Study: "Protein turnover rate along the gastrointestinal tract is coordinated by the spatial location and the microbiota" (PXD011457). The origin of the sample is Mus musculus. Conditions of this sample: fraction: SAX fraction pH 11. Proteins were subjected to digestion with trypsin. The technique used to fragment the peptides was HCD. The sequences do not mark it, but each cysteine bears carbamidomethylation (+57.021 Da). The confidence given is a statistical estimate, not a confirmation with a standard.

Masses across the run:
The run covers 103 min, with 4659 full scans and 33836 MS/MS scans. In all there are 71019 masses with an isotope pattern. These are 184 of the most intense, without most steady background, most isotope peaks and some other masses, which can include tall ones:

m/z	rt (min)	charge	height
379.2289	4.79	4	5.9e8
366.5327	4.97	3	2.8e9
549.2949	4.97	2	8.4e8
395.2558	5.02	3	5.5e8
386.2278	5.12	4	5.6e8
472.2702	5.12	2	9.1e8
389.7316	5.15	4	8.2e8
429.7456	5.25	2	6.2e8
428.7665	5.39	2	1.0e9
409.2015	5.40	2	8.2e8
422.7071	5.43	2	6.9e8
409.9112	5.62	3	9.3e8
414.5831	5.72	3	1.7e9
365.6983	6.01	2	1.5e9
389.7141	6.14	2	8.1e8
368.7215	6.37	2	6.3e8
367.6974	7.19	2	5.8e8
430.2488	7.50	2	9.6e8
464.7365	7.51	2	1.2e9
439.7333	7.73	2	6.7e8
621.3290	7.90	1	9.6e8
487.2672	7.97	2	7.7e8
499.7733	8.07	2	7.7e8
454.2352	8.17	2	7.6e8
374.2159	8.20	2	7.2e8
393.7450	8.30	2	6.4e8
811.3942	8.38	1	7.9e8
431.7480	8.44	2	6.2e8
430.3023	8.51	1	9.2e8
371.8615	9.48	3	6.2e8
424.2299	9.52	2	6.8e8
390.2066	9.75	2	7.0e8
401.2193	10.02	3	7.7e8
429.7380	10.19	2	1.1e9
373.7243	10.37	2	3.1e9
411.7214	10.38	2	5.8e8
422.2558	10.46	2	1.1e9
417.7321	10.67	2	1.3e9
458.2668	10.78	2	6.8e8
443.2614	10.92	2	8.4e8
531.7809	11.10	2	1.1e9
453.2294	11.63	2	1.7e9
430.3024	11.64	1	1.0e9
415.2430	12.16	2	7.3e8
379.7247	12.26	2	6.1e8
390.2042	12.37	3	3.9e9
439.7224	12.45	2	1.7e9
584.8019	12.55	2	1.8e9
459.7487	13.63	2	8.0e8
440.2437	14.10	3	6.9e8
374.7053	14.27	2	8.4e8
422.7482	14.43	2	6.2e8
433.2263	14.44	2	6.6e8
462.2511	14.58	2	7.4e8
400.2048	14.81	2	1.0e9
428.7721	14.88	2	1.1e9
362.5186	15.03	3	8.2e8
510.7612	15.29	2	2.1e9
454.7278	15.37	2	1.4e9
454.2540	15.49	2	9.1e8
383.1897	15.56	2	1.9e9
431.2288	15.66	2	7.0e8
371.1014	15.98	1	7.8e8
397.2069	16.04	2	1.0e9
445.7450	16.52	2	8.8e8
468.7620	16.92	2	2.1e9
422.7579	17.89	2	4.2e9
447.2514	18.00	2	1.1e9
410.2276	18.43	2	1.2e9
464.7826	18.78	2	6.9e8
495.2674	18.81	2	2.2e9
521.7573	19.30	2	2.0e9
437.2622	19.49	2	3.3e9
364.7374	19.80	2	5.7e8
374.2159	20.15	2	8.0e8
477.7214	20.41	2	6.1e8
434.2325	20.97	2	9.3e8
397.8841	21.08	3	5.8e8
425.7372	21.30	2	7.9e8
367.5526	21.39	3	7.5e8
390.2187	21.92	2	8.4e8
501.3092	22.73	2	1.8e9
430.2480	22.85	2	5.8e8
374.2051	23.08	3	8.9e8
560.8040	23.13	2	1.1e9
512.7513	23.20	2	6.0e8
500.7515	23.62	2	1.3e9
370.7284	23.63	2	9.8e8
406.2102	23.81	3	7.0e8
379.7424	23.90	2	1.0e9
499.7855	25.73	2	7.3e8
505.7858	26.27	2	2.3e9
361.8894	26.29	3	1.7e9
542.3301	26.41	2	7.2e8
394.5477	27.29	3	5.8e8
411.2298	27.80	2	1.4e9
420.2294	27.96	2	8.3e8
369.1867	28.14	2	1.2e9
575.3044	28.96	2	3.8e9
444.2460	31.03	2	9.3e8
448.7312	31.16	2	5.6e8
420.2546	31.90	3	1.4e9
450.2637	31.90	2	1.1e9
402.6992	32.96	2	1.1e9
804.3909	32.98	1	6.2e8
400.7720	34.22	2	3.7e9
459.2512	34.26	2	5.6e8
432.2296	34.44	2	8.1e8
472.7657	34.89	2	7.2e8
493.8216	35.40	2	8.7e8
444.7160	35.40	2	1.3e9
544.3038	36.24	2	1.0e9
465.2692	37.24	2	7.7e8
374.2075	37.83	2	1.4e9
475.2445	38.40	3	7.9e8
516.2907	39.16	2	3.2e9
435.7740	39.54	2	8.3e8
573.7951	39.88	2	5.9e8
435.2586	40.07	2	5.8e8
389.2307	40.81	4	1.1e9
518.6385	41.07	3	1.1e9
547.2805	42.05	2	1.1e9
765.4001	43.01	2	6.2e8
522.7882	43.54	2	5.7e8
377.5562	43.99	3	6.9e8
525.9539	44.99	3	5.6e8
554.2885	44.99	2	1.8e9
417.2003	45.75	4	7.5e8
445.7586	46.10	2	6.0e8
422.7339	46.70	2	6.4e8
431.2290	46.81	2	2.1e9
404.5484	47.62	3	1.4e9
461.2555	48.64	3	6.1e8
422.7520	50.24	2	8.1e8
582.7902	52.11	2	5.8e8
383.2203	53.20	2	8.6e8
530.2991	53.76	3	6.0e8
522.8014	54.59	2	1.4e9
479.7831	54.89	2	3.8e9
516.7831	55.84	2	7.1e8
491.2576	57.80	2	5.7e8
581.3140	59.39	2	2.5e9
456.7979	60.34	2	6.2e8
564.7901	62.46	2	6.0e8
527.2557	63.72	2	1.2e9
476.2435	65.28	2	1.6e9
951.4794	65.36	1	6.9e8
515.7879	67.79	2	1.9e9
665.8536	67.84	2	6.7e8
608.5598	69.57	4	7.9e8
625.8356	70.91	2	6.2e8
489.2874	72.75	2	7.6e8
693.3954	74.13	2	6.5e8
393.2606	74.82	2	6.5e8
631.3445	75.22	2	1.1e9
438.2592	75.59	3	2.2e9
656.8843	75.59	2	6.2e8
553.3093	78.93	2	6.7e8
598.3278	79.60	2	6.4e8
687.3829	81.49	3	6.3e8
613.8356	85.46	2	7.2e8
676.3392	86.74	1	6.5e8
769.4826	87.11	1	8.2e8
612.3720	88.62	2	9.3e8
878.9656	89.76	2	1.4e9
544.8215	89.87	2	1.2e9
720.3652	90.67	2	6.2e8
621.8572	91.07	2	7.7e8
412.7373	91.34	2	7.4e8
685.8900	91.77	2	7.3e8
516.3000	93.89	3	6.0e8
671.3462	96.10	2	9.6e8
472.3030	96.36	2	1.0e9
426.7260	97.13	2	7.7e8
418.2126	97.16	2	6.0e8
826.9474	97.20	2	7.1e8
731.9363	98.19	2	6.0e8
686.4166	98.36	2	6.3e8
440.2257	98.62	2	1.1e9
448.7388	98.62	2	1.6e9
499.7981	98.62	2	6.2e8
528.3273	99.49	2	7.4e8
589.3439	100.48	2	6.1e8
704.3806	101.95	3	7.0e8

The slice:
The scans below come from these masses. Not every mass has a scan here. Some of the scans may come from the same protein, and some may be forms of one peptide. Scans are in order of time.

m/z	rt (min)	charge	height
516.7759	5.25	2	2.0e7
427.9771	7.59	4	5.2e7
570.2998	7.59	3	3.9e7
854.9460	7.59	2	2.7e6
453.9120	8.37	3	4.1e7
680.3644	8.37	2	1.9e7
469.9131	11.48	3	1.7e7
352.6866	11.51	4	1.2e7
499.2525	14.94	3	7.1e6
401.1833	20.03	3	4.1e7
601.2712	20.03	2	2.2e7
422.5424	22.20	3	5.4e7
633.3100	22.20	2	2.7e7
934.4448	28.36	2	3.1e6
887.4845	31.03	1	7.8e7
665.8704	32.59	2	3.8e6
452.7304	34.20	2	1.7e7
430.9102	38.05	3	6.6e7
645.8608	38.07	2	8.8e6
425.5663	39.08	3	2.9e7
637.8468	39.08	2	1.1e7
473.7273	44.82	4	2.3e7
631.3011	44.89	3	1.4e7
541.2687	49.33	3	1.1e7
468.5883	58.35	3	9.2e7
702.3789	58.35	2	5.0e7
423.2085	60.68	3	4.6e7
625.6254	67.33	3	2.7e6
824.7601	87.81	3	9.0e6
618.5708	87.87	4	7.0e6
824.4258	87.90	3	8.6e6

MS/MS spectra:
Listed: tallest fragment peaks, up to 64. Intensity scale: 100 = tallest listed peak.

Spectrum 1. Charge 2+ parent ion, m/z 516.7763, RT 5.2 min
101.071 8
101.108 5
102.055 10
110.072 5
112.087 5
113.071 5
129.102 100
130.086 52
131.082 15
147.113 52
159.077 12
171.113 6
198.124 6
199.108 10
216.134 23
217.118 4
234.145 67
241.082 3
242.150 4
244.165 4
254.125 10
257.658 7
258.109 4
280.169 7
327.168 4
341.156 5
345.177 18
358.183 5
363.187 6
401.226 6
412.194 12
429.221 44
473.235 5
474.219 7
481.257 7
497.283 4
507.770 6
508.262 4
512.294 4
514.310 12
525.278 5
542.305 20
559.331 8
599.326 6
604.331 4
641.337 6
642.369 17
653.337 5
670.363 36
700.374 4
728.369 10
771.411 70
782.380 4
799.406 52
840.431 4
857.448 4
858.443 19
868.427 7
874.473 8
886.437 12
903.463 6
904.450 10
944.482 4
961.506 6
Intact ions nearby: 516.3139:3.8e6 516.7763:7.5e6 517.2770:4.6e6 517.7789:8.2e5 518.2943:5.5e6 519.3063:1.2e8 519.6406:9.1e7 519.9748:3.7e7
Call: ASNRIQESK, probability 99%
Source protein: Desmoplakin (Dsp, E9Q557)
Fragment ions:
129.102  y1-H2O
771.411  a7
234.145  y2
130.086  y1-NH3
799.406  b7
147.113  y1
429.221  b4
670.363  b6
216.134  y2-H2O
542.305  b5
858.443  a8
345.177  y3-H2O
642.369  a6
131.082  a2
886.437  b8
412.194  b4-NH3
159.077  b2
514.310  a5
102.055  Imm-E
101.071  Imm-Q
874.473  y7
868.427  b8-H2O
481.257  y8++
474.219  y4-NH3
507.770  prec-H2O++
363.187  y3
961.506  y8
401.226  a4
101.108  Imm-K
112.087  Imm-R-NH3
653.337  b6-NH3
358.183  int(SNR)
473.235  y4-H2O
525.278  b5-NH3
258.109  int(QE)
857.448  y7-NH3
604.331  y5
217.118  y2-NH3
782.380  b7-NH3
512.294  int(NRIQ)
242.150  int(IQ)
508.262  prec-NH3++
327.168  b6-NH3++
944.482  y8-NH3

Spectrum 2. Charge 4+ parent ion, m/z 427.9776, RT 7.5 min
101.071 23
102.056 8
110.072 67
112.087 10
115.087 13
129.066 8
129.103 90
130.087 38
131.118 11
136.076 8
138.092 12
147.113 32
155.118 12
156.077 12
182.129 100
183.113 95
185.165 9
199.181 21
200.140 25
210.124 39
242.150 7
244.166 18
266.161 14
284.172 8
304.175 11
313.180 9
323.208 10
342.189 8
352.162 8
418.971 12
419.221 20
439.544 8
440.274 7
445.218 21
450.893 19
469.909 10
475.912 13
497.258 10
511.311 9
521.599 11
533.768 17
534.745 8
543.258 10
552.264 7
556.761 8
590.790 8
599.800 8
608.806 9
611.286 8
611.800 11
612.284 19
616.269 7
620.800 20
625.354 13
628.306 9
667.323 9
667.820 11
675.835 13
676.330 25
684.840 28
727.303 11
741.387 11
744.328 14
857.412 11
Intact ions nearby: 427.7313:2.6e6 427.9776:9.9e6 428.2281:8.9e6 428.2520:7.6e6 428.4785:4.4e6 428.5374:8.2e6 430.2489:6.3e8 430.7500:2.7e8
Call: QVIQQRSEDNARHK, probability 99%
Source protein: Desmoplakin (Dsp, E9Q557)
Fragment ions:
129.103  y1-H2O
110.072  Imm-H
210.124  b2-H2O
130.087  y1-NH3
147.113  y1
684.840  y11++
200.140  a2
676.330  y11-NH3++
101.071  a1
533.768  b9-H2O++
266.161  y2-H2O
625.354  y5
675.835  y11-H2O++
475.912  b12+++
741.387  y12++
521.599  b13+++
611.800  y10-H2O++
112.087  Imm-R-NH3
323.208  b3-H2O
313.180  y5++
511.311  y4
342.189  int(NAR)
284.172  y2
590.790  b10-H2O++
102.056  Imm-E
599.800  b10++
440.274  y3

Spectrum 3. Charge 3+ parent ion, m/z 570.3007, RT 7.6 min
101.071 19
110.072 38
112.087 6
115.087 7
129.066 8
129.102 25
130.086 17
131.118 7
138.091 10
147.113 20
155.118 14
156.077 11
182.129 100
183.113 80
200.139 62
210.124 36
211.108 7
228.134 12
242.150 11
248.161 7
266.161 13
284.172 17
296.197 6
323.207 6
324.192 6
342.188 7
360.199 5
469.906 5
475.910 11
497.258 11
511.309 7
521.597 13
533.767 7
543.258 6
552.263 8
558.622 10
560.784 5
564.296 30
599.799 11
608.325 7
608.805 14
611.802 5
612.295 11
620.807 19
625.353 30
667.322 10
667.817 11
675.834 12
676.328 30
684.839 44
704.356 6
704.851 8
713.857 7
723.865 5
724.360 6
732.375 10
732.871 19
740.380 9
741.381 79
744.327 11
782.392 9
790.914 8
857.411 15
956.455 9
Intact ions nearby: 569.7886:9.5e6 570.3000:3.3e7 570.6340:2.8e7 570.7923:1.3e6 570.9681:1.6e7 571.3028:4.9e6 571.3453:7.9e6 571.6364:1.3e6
The same neutral mass as scan 2, at another charge and at about the same time. The peaks in common include that scan's b10++, y1, y2, y4, y5, y11++ and y12++.
Call: QVIQQRSEDNARHK, probability 99%
Source protein: Desmoplakin (Dsp, E9Q557)
Fragment ions:
741.381  y12++
200.139  a2
684.839  y11++
110.072  Imm-H
210.124  b2-H2O
676.328  y11-NH3++
625.353  y5
564.296  prec-H2O+++
129.102  y1-H2O
147.113  y1
101.071  a1
732.871  y12-NH3++
620.807  y10++
130.086  y1-NH3
284.172  y2
266.161  y2-H2O
228.134  b2
675.834  y11-H2O++
599.799  b10++
612.295  y10-NH3++
242.150  int(IQ)
732.375  y12-H2O++
740.380  y6
956.455  y8
704.851  b12-NH3++
790.914  y13++
511.309  y4
342.188  int(NAR)
608.325  y5-NH3
211.108  b2-NH3
533.767  b9-H2O++
112.087  Imm-R-NH3
323.207  b3-H2O
324.192  b3-NH3
704.356  b12-H2O++
611.802  y10-H2O++

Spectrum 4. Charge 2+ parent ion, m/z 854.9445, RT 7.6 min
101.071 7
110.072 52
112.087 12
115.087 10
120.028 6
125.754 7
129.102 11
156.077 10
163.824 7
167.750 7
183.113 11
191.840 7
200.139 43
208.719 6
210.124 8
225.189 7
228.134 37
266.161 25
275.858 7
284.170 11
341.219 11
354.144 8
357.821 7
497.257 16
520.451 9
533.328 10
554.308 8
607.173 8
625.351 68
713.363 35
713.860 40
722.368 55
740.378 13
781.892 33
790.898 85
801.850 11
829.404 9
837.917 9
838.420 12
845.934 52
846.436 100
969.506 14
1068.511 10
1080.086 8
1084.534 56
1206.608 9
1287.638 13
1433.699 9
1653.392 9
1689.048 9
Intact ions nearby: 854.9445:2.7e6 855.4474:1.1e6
The same neutral mass as scan 3, at another charge and at about the same time. Shared peaks include scan 3's b2, y2, y5 and y6.
Call: QVIQQRSEDNARHK, probability 90%
Source protein: Desmoplakin (Dsp, E9Q557)
Fragment ions:
846.436  prec-NH3++
625.351  y5
1084.534  b9
722.368  y6-H2O
845.934  prec-H2O++
110.072  Imm-H
200.139  a2
713.860  b12++ 13C
228.134  b2
713.363  b12++
781.892  b13++
266.161  y2-H2O
969.506  b8
740.378  y6
112.087  Imm-R-NH3
129.102  y1-H2O
284.170  y2
341.219  b3
210.124  b2-H2O
101.071  a1

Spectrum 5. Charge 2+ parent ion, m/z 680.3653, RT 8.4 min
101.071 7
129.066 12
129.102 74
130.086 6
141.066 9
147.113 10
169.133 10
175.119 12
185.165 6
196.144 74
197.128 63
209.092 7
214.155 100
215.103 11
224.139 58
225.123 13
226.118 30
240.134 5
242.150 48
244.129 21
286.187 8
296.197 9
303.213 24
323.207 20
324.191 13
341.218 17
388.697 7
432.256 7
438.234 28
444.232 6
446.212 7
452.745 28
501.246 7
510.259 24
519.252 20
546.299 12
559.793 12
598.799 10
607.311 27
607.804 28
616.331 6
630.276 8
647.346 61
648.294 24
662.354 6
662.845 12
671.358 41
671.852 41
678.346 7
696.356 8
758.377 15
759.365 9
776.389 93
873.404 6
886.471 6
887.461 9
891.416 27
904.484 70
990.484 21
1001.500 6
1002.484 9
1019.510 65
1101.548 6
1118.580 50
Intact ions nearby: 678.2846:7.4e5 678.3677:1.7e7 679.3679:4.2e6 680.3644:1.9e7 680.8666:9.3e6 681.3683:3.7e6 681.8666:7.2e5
Call: QLVDKETNERK, probability 99%
Source protein: Desmoplakin (Dsp, E9Q557)
Fragment ions:
214.155  a2
776.389  y6
129.102  y1-H2O
904.484  y7
1019.510  y8
647.346  y5
224.139  b2-H2O
1118.580  y9
242.150  b2
671.852  prec-NH3++
671.358  prec-H2O++
438.234  b4-H2O
452.745  y7++
607.311  b10++
303.213  y2
510.259  y8++
244.129  int(DK)
323.207  b3-H2O
341.218  b3
758.377  y6-H2O
225.123  b2-NH3
324.191  b3-NH3
559.793  y9++
546.299  y4
215.103  int(VD)
598.799  b10-NH3++
147.113  y1
887.461  y7-NH3
759.365  y6-NH3
1002.484  y8-NH3
286.187  y2-NH3
696.356  b6-NH3
388.697  y6++
432.256  y3
101.071  a1
1101.548  y9-NH3
616.331  y10++
444.232  y7-NH3++
1001.500  y8-H2O
130.086  y1-NH3
886.471  y7-H2O

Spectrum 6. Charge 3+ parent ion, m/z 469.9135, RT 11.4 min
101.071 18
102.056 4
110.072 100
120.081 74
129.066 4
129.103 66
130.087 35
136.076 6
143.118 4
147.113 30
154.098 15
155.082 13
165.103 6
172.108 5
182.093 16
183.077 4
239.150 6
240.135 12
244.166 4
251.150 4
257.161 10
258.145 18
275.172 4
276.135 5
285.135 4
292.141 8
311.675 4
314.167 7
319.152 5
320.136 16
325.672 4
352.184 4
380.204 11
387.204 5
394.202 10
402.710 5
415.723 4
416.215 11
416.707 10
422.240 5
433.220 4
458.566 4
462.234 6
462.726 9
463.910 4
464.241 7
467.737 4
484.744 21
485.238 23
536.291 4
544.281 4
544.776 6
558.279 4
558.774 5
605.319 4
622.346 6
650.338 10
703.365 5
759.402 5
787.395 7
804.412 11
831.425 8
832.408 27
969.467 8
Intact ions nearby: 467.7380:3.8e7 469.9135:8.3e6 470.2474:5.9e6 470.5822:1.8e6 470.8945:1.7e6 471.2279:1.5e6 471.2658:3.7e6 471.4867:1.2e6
Call: QAHLRNEHFQK, probability 90%
Source protein: Desmoplakin (Dsp, E9Q557)
Fragment ions:
110.072  Imm-H
120.081  Imm-F
129.103  y1-H2O
130.087  y1-NH3
147.113  y1
832.408  b7-NH3
485.238  b8-NH3++
484.744  b8-H2O++
258.145  y2-NH3
101.071  a1
182.093  b2-H2O
320.136  b3-NH3
416.215  b7-H2O++
257.161  y2-H2O
416.707  b7-NH3++
831.425  b7-H2O
969.467  b8-NH3
464.241  prec-NH3+++
703.365  b6-NH3
172.108  a2
422.240  y3
276.135  int(FQ)
558.774  b9-NH3++
319.152  b3-H2O
285.135  int(HF)
536.291  y8++
183.077  b2-NH3
275.172  y2
352.184  b6-NH3++
463.910  prec-H2O+++
558.279  b9-H2O++
251.150  int(HL)
102.056  Imm-E
433.220  b4-NH3

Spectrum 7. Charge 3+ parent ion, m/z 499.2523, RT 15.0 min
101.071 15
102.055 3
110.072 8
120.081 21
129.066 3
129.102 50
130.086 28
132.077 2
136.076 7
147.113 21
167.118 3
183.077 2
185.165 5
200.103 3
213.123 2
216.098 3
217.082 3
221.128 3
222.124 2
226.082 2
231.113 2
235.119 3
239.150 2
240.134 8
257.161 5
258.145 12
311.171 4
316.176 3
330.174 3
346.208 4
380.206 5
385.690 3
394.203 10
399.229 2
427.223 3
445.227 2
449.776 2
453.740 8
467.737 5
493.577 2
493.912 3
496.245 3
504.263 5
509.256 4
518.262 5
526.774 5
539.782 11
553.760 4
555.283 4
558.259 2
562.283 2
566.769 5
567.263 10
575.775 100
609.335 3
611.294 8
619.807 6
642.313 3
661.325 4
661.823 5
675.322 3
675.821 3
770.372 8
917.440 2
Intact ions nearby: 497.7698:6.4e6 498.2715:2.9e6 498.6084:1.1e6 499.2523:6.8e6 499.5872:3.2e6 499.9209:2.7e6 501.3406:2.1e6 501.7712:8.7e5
Call: RRMQSQFTDAQK, probability 99%
Source protein: Desmoplakin (Dsp, E9Q557)
Fragment ions:
575.775  b9++
129.102  y1-H2O
130.086  y1-NH3
120.081  Imm-F
147.113  y1
101.071  Imm-Q
258.145  y2-NH3
567.263  b9-NH3++
394.203  b6++
611.294  b10++
770.372  b6-NH3
467.737  b7++
518.262  b8++
566.769  b9-H2O++
257.161  y2-H2O
661.823  y11-H2O++ 13C
346.208  y3
555.283  b4-NH3
509.256  b8-H2O++
661.325  y11-H2O++
642.313  b5-NH3
217.082  int(TD)
200.103  int(AQ)
675.821  b11++ 13C
675.322  b11++
330.174  b5++
385.690  b6-NH3++
493.912  prec-NH3+++ 13C
427.223  b3-NH3
216.098  int(QS)
917.440  b7-NH3
562.283  y5
493.577  prec-NH3+++

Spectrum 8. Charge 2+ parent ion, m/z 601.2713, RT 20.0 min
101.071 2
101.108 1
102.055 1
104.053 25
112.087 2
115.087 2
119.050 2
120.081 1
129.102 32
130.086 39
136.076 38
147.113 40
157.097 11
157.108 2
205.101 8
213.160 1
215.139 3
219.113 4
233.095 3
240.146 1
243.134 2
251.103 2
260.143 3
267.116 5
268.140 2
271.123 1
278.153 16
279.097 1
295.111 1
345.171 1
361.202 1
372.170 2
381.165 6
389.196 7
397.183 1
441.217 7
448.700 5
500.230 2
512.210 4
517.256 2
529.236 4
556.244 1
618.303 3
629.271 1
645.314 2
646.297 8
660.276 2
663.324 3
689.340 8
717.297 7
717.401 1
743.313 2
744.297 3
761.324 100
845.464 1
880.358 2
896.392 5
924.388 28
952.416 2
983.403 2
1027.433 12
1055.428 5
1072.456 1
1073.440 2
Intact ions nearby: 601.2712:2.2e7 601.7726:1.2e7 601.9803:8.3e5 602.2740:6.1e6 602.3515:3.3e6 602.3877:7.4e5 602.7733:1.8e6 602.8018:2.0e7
Call: TMRQEDYMK, probability 99%
Source protein: Desmoplakin (Dsp, E9Q557)
Fragment ions:
761.324  b6
147.113  y1
130.086  y1-NH3
136.076  Imm-Y
129.102  y1-H2O
924.388  b7
104.053  Imm-M
278.153  y2
1027.433  a8
646.297  b5
205.101  a2
389.196  b3
441.217  y3
381.165  b6++
1055.428  b8
896.392  a7
267.116  int(YM-CO)
529.236  int(RQED)
618.303  a5
260.143  y2-H2O
233.095  b2
744.297  b6-NH3
743.313  b6-H2O
517.256  b4
251.103  int(DY-CO)
372.170  b3-NH3
101.071  Imm-Q
952.416  y7-NH3
112.087  Imm-R-NH3
500.230  b4-NH3
629.271  b5-NH3
101.108  Imm-K
102.055  Imm-E
279.097  int(DY)
295.111  int(YM)
361.202  a3
556.244  y4

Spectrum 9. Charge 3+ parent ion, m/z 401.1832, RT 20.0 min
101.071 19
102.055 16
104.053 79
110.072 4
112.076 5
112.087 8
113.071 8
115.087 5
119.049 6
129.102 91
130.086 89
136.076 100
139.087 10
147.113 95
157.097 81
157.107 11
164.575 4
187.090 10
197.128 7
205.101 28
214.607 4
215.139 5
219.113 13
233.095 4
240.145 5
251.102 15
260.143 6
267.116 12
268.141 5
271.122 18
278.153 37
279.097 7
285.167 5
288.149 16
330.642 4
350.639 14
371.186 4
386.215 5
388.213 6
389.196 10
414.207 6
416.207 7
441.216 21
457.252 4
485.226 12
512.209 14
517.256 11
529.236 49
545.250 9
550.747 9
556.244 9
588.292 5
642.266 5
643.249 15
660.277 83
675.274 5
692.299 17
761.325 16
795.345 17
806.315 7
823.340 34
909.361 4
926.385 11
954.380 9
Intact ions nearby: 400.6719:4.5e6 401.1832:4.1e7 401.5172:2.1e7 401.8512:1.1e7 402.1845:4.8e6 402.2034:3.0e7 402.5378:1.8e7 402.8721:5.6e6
Same neutral mass as scan 8, in a different charge state and at about the same time. Shared peaks include that scan's b2, b3, b4, b6, y1, y2, y3 and y4.
Call: TMRQEDYMK, probability 99%
Source protein: Desmoplakin (Dsp, E9Q557)
Fragment ions:
136.076  Imm-Y
147.113  y1
129.102  y1-H2O
130.086  y1-NH3
104.053  Imm-M
529.236  int(RQED)
278.153  y2
205.101  a2
441.216  y3
101.071  Imm-Q
761.325  b6
102.055  Imm-E
288.149  int(MR)
251.102  int(DY-CO)
485.226  y7++
517.256  b4
389.196  b3
550.747  y8++
556.244  y4
545.250  int(MRQE)
112.087  Imm-R-NH3
279.097  int(DY)
416.207  int(MRQ)
414.207  int(RQE)
260.143  y2-H2O
285.167  int(RQ)
233.095  b2
371.186  b3-H2O

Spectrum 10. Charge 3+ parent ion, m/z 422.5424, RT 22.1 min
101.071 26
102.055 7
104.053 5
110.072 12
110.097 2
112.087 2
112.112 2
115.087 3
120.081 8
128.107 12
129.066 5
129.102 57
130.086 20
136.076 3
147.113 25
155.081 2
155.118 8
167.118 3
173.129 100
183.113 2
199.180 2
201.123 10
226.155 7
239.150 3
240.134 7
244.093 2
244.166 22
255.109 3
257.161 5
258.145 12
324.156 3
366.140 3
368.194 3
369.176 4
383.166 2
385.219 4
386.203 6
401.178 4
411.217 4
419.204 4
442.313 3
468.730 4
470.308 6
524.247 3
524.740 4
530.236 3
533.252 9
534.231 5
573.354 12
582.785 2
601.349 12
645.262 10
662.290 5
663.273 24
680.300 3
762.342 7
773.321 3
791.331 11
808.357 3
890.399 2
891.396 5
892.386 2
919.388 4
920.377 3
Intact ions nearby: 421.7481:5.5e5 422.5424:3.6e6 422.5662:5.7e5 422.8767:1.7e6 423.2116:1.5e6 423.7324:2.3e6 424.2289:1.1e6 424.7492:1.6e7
Call: TVEDRFDQQK, probability 99%
Source protein: Desmoplakin (Dsp, E9Q557)
Fragment ions:
173.129  a2
129.102  y1-H2O
101.071  Imm-Q
147.113  y1
130.086  y1-NH3
258.145  y2-NH3
201.123  b2
533.252  y8++
120.081  Imm-F
102.055  Imm-E
386.203  y3-NH3
534.231  int(DRFD)
257.161  y2-H2O
524.740  y8-NH3++
385.219  y3-H2O
419.204  int(DRF)
401.178  int(EDR)
468.730  y7++
411.217  y6++
524.247  y8-H2O++
582.785  y9++
183.113  b2-H2O
383.166  int(EDR-H2O)
112.087  Imm-R-NH3

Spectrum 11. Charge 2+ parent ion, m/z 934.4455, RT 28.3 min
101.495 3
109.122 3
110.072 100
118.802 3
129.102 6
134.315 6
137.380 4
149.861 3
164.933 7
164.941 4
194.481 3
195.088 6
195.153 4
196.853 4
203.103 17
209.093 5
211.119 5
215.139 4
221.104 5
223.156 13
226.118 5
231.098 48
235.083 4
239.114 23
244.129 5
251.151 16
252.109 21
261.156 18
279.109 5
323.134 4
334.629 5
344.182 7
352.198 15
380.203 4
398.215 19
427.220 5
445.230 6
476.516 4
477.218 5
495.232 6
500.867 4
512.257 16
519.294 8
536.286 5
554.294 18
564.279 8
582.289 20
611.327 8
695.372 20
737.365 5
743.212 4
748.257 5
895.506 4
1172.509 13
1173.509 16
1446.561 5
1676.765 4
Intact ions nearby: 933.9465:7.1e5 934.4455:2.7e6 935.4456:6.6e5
Call: TEITHLGTCQDVNHNK isolated at M+1, probability 99%
Source protein: Desmoplakin (Dsp, E9Q557)
Fragment ions:
110.072  Imm-H
231.098  b2
239.114  int(TH)
252.109  int(NH)
695.372  b6
582.289  b5
398.215  y3
554.294  a5
261.156  y2
203.103  a2
251.151  int(HL)
1173.509  y10 13C
512.257  y4
352.198  int(ITH)
1172.509  y10
223.156  int(HL-CO)
564.279  b5-H2O
611.327  y5
344.182  b3
129.102  y1-H2O
495.232  y4-NH3
445.230  b4
211.119  int(TH-CO)
221.104  int(TH-H2O)
427.220  b8++
244.129  y2-NH3
215.139  int(IT)
380.203  y3-H2O

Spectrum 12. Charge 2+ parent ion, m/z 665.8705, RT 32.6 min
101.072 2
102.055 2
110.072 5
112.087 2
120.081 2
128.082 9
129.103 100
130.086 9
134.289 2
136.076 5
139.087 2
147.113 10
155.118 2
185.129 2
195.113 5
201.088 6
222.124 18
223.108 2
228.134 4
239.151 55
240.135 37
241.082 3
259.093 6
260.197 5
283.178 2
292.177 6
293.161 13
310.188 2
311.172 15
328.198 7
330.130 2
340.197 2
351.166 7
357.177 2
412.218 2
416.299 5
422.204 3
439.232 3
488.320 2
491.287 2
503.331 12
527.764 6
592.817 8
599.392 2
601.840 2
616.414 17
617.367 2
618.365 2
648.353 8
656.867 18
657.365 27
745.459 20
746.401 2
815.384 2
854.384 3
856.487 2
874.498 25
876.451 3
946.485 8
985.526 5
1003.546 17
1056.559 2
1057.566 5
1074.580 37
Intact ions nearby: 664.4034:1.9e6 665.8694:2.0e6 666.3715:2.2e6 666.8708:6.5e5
Call: QKAEEELSRLK, probability 99%
Source protein: Desmoplakin (Dsp, E9Q557)
Fragment ions:
129.103  y1-H2O
239.151  b2-H2O
1074.580  y9
240.135  b2-NH3
657.365  prec-H2O++ 13C
874.498  y7
745.459  y6
656.867  prec-H2O++
1003.546  y8
616.414  y5
311.172  b3-NH3
503.331  y4
147.113  y1
130.086  y1-NH3
592.817  b10++
328.198  b3
201.088  int(AE)
527.764  b9-NH3++
259.093  int(EE)
260.197  y2
416.299  y3
985.526  y8-H2O
241.082  int(EE-H2O)
439.232  b4-H2O
1056.559  y9-H2O
856.487  y7-H2O
112.087  Imm-R-NH3
310.188  b3-H2O
330.130  int(AEE)
102.055  Imm-E
101.072  a1
601.840  y10++
599.392  y5-NH3

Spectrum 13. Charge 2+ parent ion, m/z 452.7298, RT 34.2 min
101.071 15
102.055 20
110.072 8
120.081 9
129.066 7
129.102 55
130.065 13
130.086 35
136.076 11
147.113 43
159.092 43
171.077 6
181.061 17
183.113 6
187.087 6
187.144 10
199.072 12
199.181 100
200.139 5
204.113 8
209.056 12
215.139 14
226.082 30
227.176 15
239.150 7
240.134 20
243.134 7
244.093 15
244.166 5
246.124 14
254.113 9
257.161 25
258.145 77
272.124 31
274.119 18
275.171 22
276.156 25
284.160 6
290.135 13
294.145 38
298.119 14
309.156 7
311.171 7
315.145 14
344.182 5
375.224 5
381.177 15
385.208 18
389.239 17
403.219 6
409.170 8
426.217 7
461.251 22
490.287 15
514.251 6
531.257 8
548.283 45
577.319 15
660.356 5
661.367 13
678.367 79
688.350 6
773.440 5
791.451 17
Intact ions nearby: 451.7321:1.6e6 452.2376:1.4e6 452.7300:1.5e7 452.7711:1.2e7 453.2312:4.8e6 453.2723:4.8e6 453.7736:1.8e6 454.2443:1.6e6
Call: ENLSWQK, probability 99%
Source protein: Desmoplakin (Dsp, E9Q557)
Fragment ions:
258.145  y2-NH3
129.102  y1-H2O
548.283  y4
147.113  y1
159.092  Imm-W
130.086  y1-NH3
226.082  b2-H2O
257.161  y2-H2O
275.171  y2
461.251  y3
102.055  a1
101.071  Imm-Q
244.093  b2
661.367  y5
531.257  y4-NH3
Probable co-eluting peptide: IITSTLEK, charge 2, m/z 452.77; its peaks: b2 227.176, y2 276.156, y3 389.239, y4 490.287, y5 577.319, y6 678.367, y7 791.451

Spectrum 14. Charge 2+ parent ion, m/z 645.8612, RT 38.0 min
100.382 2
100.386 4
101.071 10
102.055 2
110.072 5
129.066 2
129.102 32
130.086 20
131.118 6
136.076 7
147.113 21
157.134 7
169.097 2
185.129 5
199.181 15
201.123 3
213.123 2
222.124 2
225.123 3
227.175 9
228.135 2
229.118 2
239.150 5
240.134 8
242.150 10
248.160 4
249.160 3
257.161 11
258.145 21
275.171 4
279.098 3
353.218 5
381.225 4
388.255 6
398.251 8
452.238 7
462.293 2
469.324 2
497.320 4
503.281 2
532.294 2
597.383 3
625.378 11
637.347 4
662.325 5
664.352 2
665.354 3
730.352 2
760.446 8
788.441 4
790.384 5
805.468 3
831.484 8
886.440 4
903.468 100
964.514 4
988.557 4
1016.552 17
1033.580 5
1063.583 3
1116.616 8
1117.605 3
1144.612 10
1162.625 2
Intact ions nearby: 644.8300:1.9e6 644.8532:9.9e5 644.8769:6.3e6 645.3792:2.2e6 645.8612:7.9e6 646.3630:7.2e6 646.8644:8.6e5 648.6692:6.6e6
Call: LQRVQYDLQK, probability 99%
Source protein: Desmoplakin (Dsp, E9Q557)
Fragment ions:
903.468  b7
129.102  y1-H2O
147.113  y1
258.145  y2-NH3
130.086  y1-NH3
1016.552  b8
257.161  y2-H2O
625.378  b5
101.071  Imm-Q
1144.612  b9
242.150  b2
760.446  a6
398.251  b3
1116.616  a9
452.238  b7++
136.076  Imm-Y
388.255  y3
788.441  b6
381.225  b3-NH3
637.347  prec-NH3++
497.320  b4
275.171  y2
886.440  b7-NH3
988.557  a8
279.098  int(YD)
201.123  int(DL-CO)
225.123  b2-NH3
597.383  a5
469.324  a4
228.135  int(VQ)
229.118  int(DL)
503.281  y4

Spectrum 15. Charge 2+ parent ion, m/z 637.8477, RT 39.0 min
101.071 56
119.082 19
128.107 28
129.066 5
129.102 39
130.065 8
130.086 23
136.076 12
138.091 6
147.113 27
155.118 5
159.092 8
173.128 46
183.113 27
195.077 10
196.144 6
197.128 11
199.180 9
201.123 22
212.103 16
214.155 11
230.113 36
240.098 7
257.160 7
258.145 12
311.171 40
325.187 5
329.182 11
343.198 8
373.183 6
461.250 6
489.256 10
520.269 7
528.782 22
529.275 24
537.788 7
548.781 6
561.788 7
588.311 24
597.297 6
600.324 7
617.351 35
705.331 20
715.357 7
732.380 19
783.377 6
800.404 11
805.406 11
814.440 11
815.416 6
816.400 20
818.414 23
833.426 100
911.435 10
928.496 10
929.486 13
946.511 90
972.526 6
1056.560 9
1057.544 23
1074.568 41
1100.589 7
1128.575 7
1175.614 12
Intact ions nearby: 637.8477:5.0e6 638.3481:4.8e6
Call: VTQLTDRWQK, probability 99%
Source protein: Desmoplakin (Dsp, E9Q557)
Fragment ions:
833.426  y6
946.511  y7
101.071  Imm-Q
173.128  a2
1074.568  y8
311.171  b3-H2O
129.102  y1-H2O
230.113  int(TQ)
617.351  y4
183.113  b2-H2O
147.113  y1
529.275  y8-NH3++
588.311  y9++
1057.544  y8-NH3
130.086  y1-NH3
528.782  y8-H2O++
201.123  b2
816.400  y6-NH3
732.380  y5
212.103  int(TQ-H2O)
929.486  y7-NH3
258.145  y2-NH3
1175.614  y9
329.182  b3
814.440  b7
928.496  y7-H2O
1056.560  y8-H2O
159.092  Imm-W
343.198  int(TQL)
600.324  y4-NH3
715.357  y5-NH3
1100.589  a9
257.160  y2-H2O
1128.575  b9
537.788  y8++
461.250  y3
815.416  y6-H2O
373.183  int(TDR)
325.187  int(TQL-H2O)

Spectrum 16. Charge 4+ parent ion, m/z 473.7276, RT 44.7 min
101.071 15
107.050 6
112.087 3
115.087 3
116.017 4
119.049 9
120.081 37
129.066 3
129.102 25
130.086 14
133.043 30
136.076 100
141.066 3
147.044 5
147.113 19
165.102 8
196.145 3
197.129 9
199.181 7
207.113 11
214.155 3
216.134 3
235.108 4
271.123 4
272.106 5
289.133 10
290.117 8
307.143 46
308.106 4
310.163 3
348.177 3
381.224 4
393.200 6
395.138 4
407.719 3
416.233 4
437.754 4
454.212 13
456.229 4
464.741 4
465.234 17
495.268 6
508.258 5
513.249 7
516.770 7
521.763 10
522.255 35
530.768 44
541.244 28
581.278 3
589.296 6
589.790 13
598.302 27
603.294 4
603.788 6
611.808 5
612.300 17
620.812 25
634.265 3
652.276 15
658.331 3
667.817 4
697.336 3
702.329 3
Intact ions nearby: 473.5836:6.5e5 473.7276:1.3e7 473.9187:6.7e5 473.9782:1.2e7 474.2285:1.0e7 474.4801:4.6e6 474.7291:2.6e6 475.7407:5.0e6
Call: QLRNYRDNYQSFCK, probability 99%
Source protein: Desmoplakin (Dsp, E9Q557)
Fragment ions:
136.076  Imm-Y
307.143  y2
530.768  b8++
120.081  Imm-F
522.255  b8-NH3++
133.043  Imm-C(cam)
541.244  y4
129.102  y1-H2O
147.113  y1
465.234  b7-NH3++
612.300  b9++
652.276  y5-NH3
101.071  a1
130.086  y1-NH3
454.212  y3
207.113  int(SF-CO)
289.133  y2-H2O
521.763  b8-H2O++
290.117  y2-NH3
495.268  b4-NH3
603.788  b9-NH3++
308.106  int(FC)
271.123  y4++
603.294  b9-H2O++
235.108  int(SF)
464.741  b7-H2O++
395.138  int(SFC)
416.233  b6++
667.817  b10-NH3++
381.224  b3-NH3
407.719  b6-NH3++
214.155  a2
112.087  Imm-R-NH3
658.331  b5-NH3

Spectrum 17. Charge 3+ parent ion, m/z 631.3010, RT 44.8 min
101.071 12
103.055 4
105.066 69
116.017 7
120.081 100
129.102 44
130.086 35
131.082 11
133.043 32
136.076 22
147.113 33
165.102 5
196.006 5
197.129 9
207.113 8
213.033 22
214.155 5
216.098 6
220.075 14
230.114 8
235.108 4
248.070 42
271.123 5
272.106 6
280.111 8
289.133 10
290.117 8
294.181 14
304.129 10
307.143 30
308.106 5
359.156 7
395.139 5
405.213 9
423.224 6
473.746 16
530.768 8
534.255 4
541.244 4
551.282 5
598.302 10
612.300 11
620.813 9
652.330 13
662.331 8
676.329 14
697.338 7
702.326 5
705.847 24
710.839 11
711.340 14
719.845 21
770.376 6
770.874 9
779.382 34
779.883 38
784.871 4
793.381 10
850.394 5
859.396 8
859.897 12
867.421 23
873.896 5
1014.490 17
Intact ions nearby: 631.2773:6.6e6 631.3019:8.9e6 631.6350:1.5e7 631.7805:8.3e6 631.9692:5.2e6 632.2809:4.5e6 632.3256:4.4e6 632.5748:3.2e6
The same neutral mass as scan 16, at another charge and at about the same time. Recurring here: that scan's b8++, b9++, y1, y2, y4 and y4++.
Call: QLRNYRDNYQSFCK, probability 99%
Source protein: Desmoplakin (Dsp, E9Q557)
Fragment ions:
120.081  Imm-F
129.102  y1-H2O
130.086  y1-NH3
147.113  y1
133.043  Imm-C(cam)
307.143  y2
136.076  Imm-Y
719.845  b11++
473.746  b7++
711.340  b11-H2O++ 13C
676.329  b10++
101.071  a1
612.300  b9++
710.839  b11-H2O++
289.133  y2-H2O
793.381  b12++
530.768  b8++
290.117  y2-NH3
214.155  a2
271.123  y4++
784.871  b12-NH3++
541.244  y4
Probable co-eluting peptide: SCFSQTQEFK, charge 2, m/z 631.28; its peaks: b2 248.070, y2 294.181, b3 395.139, y3 423.224, y4 551.282, y5 652.330, y7 867.421, y8 1014.490

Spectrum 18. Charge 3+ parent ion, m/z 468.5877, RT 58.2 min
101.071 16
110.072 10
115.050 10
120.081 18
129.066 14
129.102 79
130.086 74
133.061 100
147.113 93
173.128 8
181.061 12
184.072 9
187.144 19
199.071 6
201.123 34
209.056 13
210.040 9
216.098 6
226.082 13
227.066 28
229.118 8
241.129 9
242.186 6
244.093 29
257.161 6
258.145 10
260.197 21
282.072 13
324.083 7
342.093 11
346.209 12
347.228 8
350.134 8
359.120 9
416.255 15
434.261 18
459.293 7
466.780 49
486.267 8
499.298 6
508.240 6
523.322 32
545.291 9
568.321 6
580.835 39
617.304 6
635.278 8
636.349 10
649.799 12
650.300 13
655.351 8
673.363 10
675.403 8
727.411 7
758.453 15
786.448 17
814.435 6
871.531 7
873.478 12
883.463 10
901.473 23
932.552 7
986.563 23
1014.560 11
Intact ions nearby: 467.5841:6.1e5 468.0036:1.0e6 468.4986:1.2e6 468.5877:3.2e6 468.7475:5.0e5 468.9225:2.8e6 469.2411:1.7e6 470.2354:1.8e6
Call: DQDITRIQSSLK, probability 99%
Source protein: Desmoplakin (Dsp, E9Q557)
Fragment ions:
147.113  y1
129.102  y1-H2O
130.086  y1-NH3
466.780  y8++
580.835  y10++
201.123  int(SL)
523.322  y9++
244.093  b2
227.066  b2-NH3
260.197  y2
434.261  y4
101.071  Imm-Q
416.255  y7++
226.082  b2-H2O
342.093  b3-NH3
636.349  y11-NH3++
359.120  b3
545.291  y5-NH3
229.118  int(DI)
347.228  y3
675.403  y6
486.267  int(DITR)
173.128  int(SL-CO)
932.552  y8
499.298  int(TRIQ)
242.186  y2-H2O
216.098  a2

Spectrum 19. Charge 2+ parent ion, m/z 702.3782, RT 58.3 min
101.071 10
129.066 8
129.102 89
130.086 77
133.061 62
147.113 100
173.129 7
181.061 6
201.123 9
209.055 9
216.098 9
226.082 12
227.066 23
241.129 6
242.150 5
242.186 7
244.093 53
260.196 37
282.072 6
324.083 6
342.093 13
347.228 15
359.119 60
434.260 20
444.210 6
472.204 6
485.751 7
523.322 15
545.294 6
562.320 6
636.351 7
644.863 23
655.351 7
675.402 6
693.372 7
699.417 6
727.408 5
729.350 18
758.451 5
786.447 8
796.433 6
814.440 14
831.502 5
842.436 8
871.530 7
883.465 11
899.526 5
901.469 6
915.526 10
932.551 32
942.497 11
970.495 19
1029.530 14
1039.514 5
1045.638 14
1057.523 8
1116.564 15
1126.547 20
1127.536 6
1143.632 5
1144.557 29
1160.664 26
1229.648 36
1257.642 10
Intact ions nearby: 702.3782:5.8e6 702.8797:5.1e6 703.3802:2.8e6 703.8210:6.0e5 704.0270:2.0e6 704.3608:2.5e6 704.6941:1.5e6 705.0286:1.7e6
The same neutral mass as scan 18, in a different charge state and at about the same time. The peaks in common include scan 18's b3, y1, y2, y3, y4, y6, y8 and y9++.
Call: DQDITRIQSSLK, probability 99%
Source protein: Desmoplakin (Dsp, E9Q557)
Fragment ions:
147.113  y1
129.102  y1-H2O
130.086  y1-NH3
359.119  b3
244.093  b2
260.196  y2
1229.648  a11
932.551  y8
1144.557  b10
1160.664  y10
227.066  b2-NH3
644.863  y11++
434.260  y4
1126.547  b10-H2O
970.495  b8
729.350  b6
347.228  y3
1116.564  a10
523.322  y9++
814.440  a7
1045.638  y9
1029.530  a9
342.093  b3-NH3
226.082  b2-H2O
942.497  a8
915.526  y8-NH3
101.071  Imm-Q
1257.642  b11
201.123  int(SL)
216.098  a2
1057.523  b9
842.436  b7
693.372  prec-H2O++
242.186  y2-H2O
485.751  b8++
173.129  int(SL-CO)
636.351  y11-NH3++
444.210  a4
472.204  b4
675.402  y6
545.294  y5-NH3
562.320  y5
1127.536  b10-NH3
242.150  int(IQ)
1143.632  y10-NH3
1039.514  b9-H2O
831.502  y7

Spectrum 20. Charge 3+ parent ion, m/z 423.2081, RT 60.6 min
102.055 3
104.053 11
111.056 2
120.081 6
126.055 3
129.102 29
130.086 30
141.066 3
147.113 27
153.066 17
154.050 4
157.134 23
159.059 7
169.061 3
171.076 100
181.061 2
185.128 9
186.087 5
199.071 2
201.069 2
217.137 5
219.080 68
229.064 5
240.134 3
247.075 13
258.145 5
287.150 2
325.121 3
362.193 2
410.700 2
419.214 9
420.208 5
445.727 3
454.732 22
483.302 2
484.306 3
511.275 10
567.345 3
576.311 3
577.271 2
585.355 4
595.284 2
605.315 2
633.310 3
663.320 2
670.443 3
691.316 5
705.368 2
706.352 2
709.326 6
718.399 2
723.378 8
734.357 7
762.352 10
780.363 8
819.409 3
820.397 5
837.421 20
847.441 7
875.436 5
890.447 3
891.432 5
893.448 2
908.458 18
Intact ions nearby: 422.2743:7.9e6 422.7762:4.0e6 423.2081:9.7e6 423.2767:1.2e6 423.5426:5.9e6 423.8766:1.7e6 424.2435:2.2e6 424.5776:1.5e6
Call: DMLANFRGSEK, probability 99%
Source protein: Desmoplakin (Dsp, E9Q557)
Fragment ions:
219.080  a2
130.086  y1-NH3
129.102  y1-H2O
147.113  y1
157.134  int(LA-CO)
454.732  y8++
837.421  y7
908.458  y8
247.075  b2
104.053  Imm-M
511.275  y9++
185.128  int(LA)
419.214  y7++
723.378  y6
120.081  Imm-F
820.397  y7-NH3
186.087  int(AN)
891.432  y8-NH3
229.064  b2-H2O
258.145  y2-H2O
420.208  y4
819.409  y7-H2O
576.311  y5
102.055  Imm-E
890.447  y8-H2O
445.727  y8-H2O++
705.368  y6-H2O
362.193  y6++
706.352  y6-NH3
410.700  y7-NH3++

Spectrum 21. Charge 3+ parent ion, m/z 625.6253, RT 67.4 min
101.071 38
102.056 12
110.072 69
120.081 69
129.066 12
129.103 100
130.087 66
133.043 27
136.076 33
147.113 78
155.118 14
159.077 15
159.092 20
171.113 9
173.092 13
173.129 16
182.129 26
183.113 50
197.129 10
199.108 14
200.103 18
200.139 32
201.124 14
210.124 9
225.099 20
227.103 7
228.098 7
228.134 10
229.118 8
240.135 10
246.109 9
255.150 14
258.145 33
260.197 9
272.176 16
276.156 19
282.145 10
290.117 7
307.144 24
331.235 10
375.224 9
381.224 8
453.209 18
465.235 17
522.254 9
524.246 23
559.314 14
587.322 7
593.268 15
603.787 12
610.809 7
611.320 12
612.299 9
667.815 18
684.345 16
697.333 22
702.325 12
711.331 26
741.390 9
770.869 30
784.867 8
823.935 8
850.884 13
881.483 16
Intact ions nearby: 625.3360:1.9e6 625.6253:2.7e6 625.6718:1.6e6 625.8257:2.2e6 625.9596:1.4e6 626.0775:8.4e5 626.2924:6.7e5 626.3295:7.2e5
Against scan 17, the neutral mass is about 17.03 Da lighter. The peaks in common include scan 17's y1 and y2. Shifted by that mass, divided by the ion's charge: scan 17's b7++ to 465.235, b8++ to 522.254, b9++ to 603.787, b10++ to 667.815, b11++ to 711.331.
Call: [-17.0265]-QLRNYRDNYQSFCK, probability 99%
Source protein: Desmoplakin (Dsp, E9Q557)
Fragment ions:
129.103  y1-H2O
147.113  y1
120.081  Imm-F
130.087  y1-NH3
101.071  Imm-Q
136.076  Imm-Y
133.043  Imm-C(cam)
711.331  b11++
307.144  y2
667.815  b10++
465.235  b7++
702.325  b11-H2O++
603.787  b9++
197.129  a2
522.254  b8++
784.867  b12++
381.224  b3
290.117  y2-NH3

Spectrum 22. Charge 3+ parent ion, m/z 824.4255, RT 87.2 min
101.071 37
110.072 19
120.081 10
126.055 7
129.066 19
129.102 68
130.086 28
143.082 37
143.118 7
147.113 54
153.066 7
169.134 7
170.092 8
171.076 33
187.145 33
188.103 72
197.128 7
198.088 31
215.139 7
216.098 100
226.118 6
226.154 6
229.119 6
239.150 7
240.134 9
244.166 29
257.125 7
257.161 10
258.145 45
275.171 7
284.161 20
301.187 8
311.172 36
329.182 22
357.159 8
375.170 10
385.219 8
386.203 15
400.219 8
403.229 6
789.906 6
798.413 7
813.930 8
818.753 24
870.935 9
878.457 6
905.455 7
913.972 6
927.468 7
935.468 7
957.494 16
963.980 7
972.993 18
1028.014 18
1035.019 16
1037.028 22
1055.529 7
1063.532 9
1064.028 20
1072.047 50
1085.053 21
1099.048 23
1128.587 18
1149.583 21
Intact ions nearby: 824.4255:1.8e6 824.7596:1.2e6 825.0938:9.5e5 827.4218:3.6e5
Call: NTLAQTTENLRRVEENAQQQK, probability 90%
Source protein: Desmoplakin (Dsp, E9Q557)
Fragment ions:
216.098  b2
188.103  a2
129.102  y1-H2O
147.113  y1
1072.047  y18++
258.145  y2-NH3
101.071  Imm-Q
311.172  b3-H2O
187.145  int(TL-CO)
198.088  b2-H2O
130.086  y1-NH3
818.753  prec-NH3+++
1099.048  b19++
329.182  b3
1064.028  y18-NH3++ 13C
1128.587  y19++
1028.014  y17-NH3++
1035.019  b18++
386.203  y3-NH3
257.161  y2-H2O
1063.532  y18-NH3++
301.187  a3
400.219  b4
813.930  b14++
385.219  y3-H2O
798.413  y13-NH3++
935.468  b16++
215.139  int(TL)
275.171  y2
257.125  int(QQ)
963.980  y16-NH3++
197.128  int(TL-H2O)
229.119  int(VE)
403.229  y3
878.457  b15++

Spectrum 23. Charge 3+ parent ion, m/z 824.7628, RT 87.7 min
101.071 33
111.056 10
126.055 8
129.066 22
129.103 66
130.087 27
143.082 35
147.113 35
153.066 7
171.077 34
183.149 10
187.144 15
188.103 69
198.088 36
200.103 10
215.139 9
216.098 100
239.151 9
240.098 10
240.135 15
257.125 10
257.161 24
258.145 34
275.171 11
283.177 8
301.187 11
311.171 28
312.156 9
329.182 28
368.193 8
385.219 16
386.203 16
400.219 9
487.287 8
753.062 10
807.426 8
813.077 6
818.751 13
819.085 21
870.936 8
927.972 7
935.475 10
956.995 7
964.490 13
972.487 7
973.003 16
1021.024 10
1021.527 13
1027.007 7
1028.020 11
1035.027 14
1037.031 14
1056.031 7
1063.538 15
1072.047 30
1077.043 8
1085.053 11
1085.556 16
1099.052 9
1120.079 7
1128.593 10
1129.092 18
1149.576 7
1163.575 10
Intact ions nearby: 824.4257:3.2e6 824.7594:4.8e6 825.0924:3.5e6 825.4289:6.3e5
Call: NTLAQTTENLRRVEENAQQQK isolated at M+1, probability 90%
Source protein: Desmoplakin (Dsp, E9Q557)
Fragment ions:
216.098  b2
188.103  a2
129.103  y1-H2O
198.088  b2-H2O
147.113  y1
258.145  y2-NH3
101.071  Imm-Q
1072.047  y18++
311.171  b3-H2O
329.182  b3
130.087  y1-NH3
257.161  y2-H2O
819.085  prec-NH3+++ 13C
1129.092  y19++ 13C
385.219  y3-H2O
386.203  y3-NH3
1063.538  y18-NH3++
187.144  int(TL-CO)
1035.027  b18++
818.751  prec-NH3+++
301.187  a3
1028.020  y17-NH3++
275.171  y2
935.475  b16++
1128.593  y19++
200.103  int(AQ)
257.125  int(QQ)
312.156  b3-NH3
215.139  int(TL)
400.219  b4
1099.052  b19++
1120.079  y19-NH3++

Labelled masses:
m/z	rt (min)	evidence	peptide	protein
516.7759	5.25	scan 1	ASNRIQESK	Dsp
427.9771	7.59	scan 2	QVIQQRSEDNARHK	Dsp
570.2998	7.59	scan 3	QVIQQRSEDNARHK	Dsp
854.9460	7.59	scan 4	QVIQQRSEDNARHK	Dsp
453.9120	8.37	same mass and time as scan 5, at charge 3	QLVDKETNERK	Dsp
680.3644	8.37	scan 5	QLVDKETNERK	Dsp
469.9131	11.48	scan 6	QAHLRNEHFQK	Dsp
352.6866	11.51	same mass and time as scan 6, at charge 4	QAHLRNEHFQK	Dsp
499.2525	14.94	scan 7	RRMQSQFTDAQK	Dsp
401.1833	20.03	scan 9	TMRQEDYMK	Dsp
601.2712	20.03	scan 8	TMRQEDYMK	Dsp
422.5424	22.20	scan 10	TVEDRFDQQK	Dsp
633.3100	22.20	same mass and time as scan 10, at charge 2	TVEDRFDQQK	Dsp
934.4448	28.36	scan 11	TEITHLGTCQDVNHNK isolated at M+1	Dsp
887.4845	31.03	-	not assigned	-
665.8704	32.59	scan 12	QKAEEELSRLK	Dsp
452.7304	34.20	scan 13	ENLSWQK	Dsp
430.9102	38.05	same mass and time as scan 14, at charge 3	LQRVQYDLQK	Dsp
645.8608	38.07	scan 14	LQRVQYDLQK	Dsp
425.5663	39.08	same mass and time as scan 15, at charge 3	VTQLTDRWQK	Dsp
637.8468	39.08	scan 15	VTQLTDRWQK	Dsp
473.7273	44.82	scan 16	QLRNYRDNYQSFCK	Dsp
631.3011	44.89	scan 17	QLRNYRDNYQSFCK	Dsp
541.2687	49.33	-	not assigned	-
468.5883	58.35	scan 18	DQDITRIQSSLK	Dsp
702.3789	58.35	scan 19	DQDITRIQSSLK	Dsp
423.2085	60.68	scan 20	DMLANFRGSEK	Dsp
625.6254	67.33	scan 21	[-17.0265]-QLRNYRDNYQSFCK	Dsp
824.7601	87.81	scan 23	NTLAQTTENLRRVEENAQQQK isolated at M+1	Dsp
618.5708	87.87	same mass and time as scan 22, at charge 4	NTLAQTTENLRRVEENAQQQK	Dsp
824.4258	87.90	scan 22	NTLAQTTENLRRVEENAQQQK	Dsp

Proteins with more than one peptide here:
- Scans 1, 2, 3, 4, 5, 6, 7, 8, 9, 10, 11, 12, 13, 14, 15, 16, 17, 18, 19, 20, 21, 22 and 23: 16 peptides of Desmoplakin (Dsp, E9Q557). These scans cover residues 582-590, 618-629, 650-665, 740-750, 872-881, 899-912, 1139-1148, 1163-1169, 1309-1322, 1426-1446, 1500-1510, 1519-1528, 1565-1576, 1583-1593, 1689-1699 and 1806-1814 of its 2883 residues.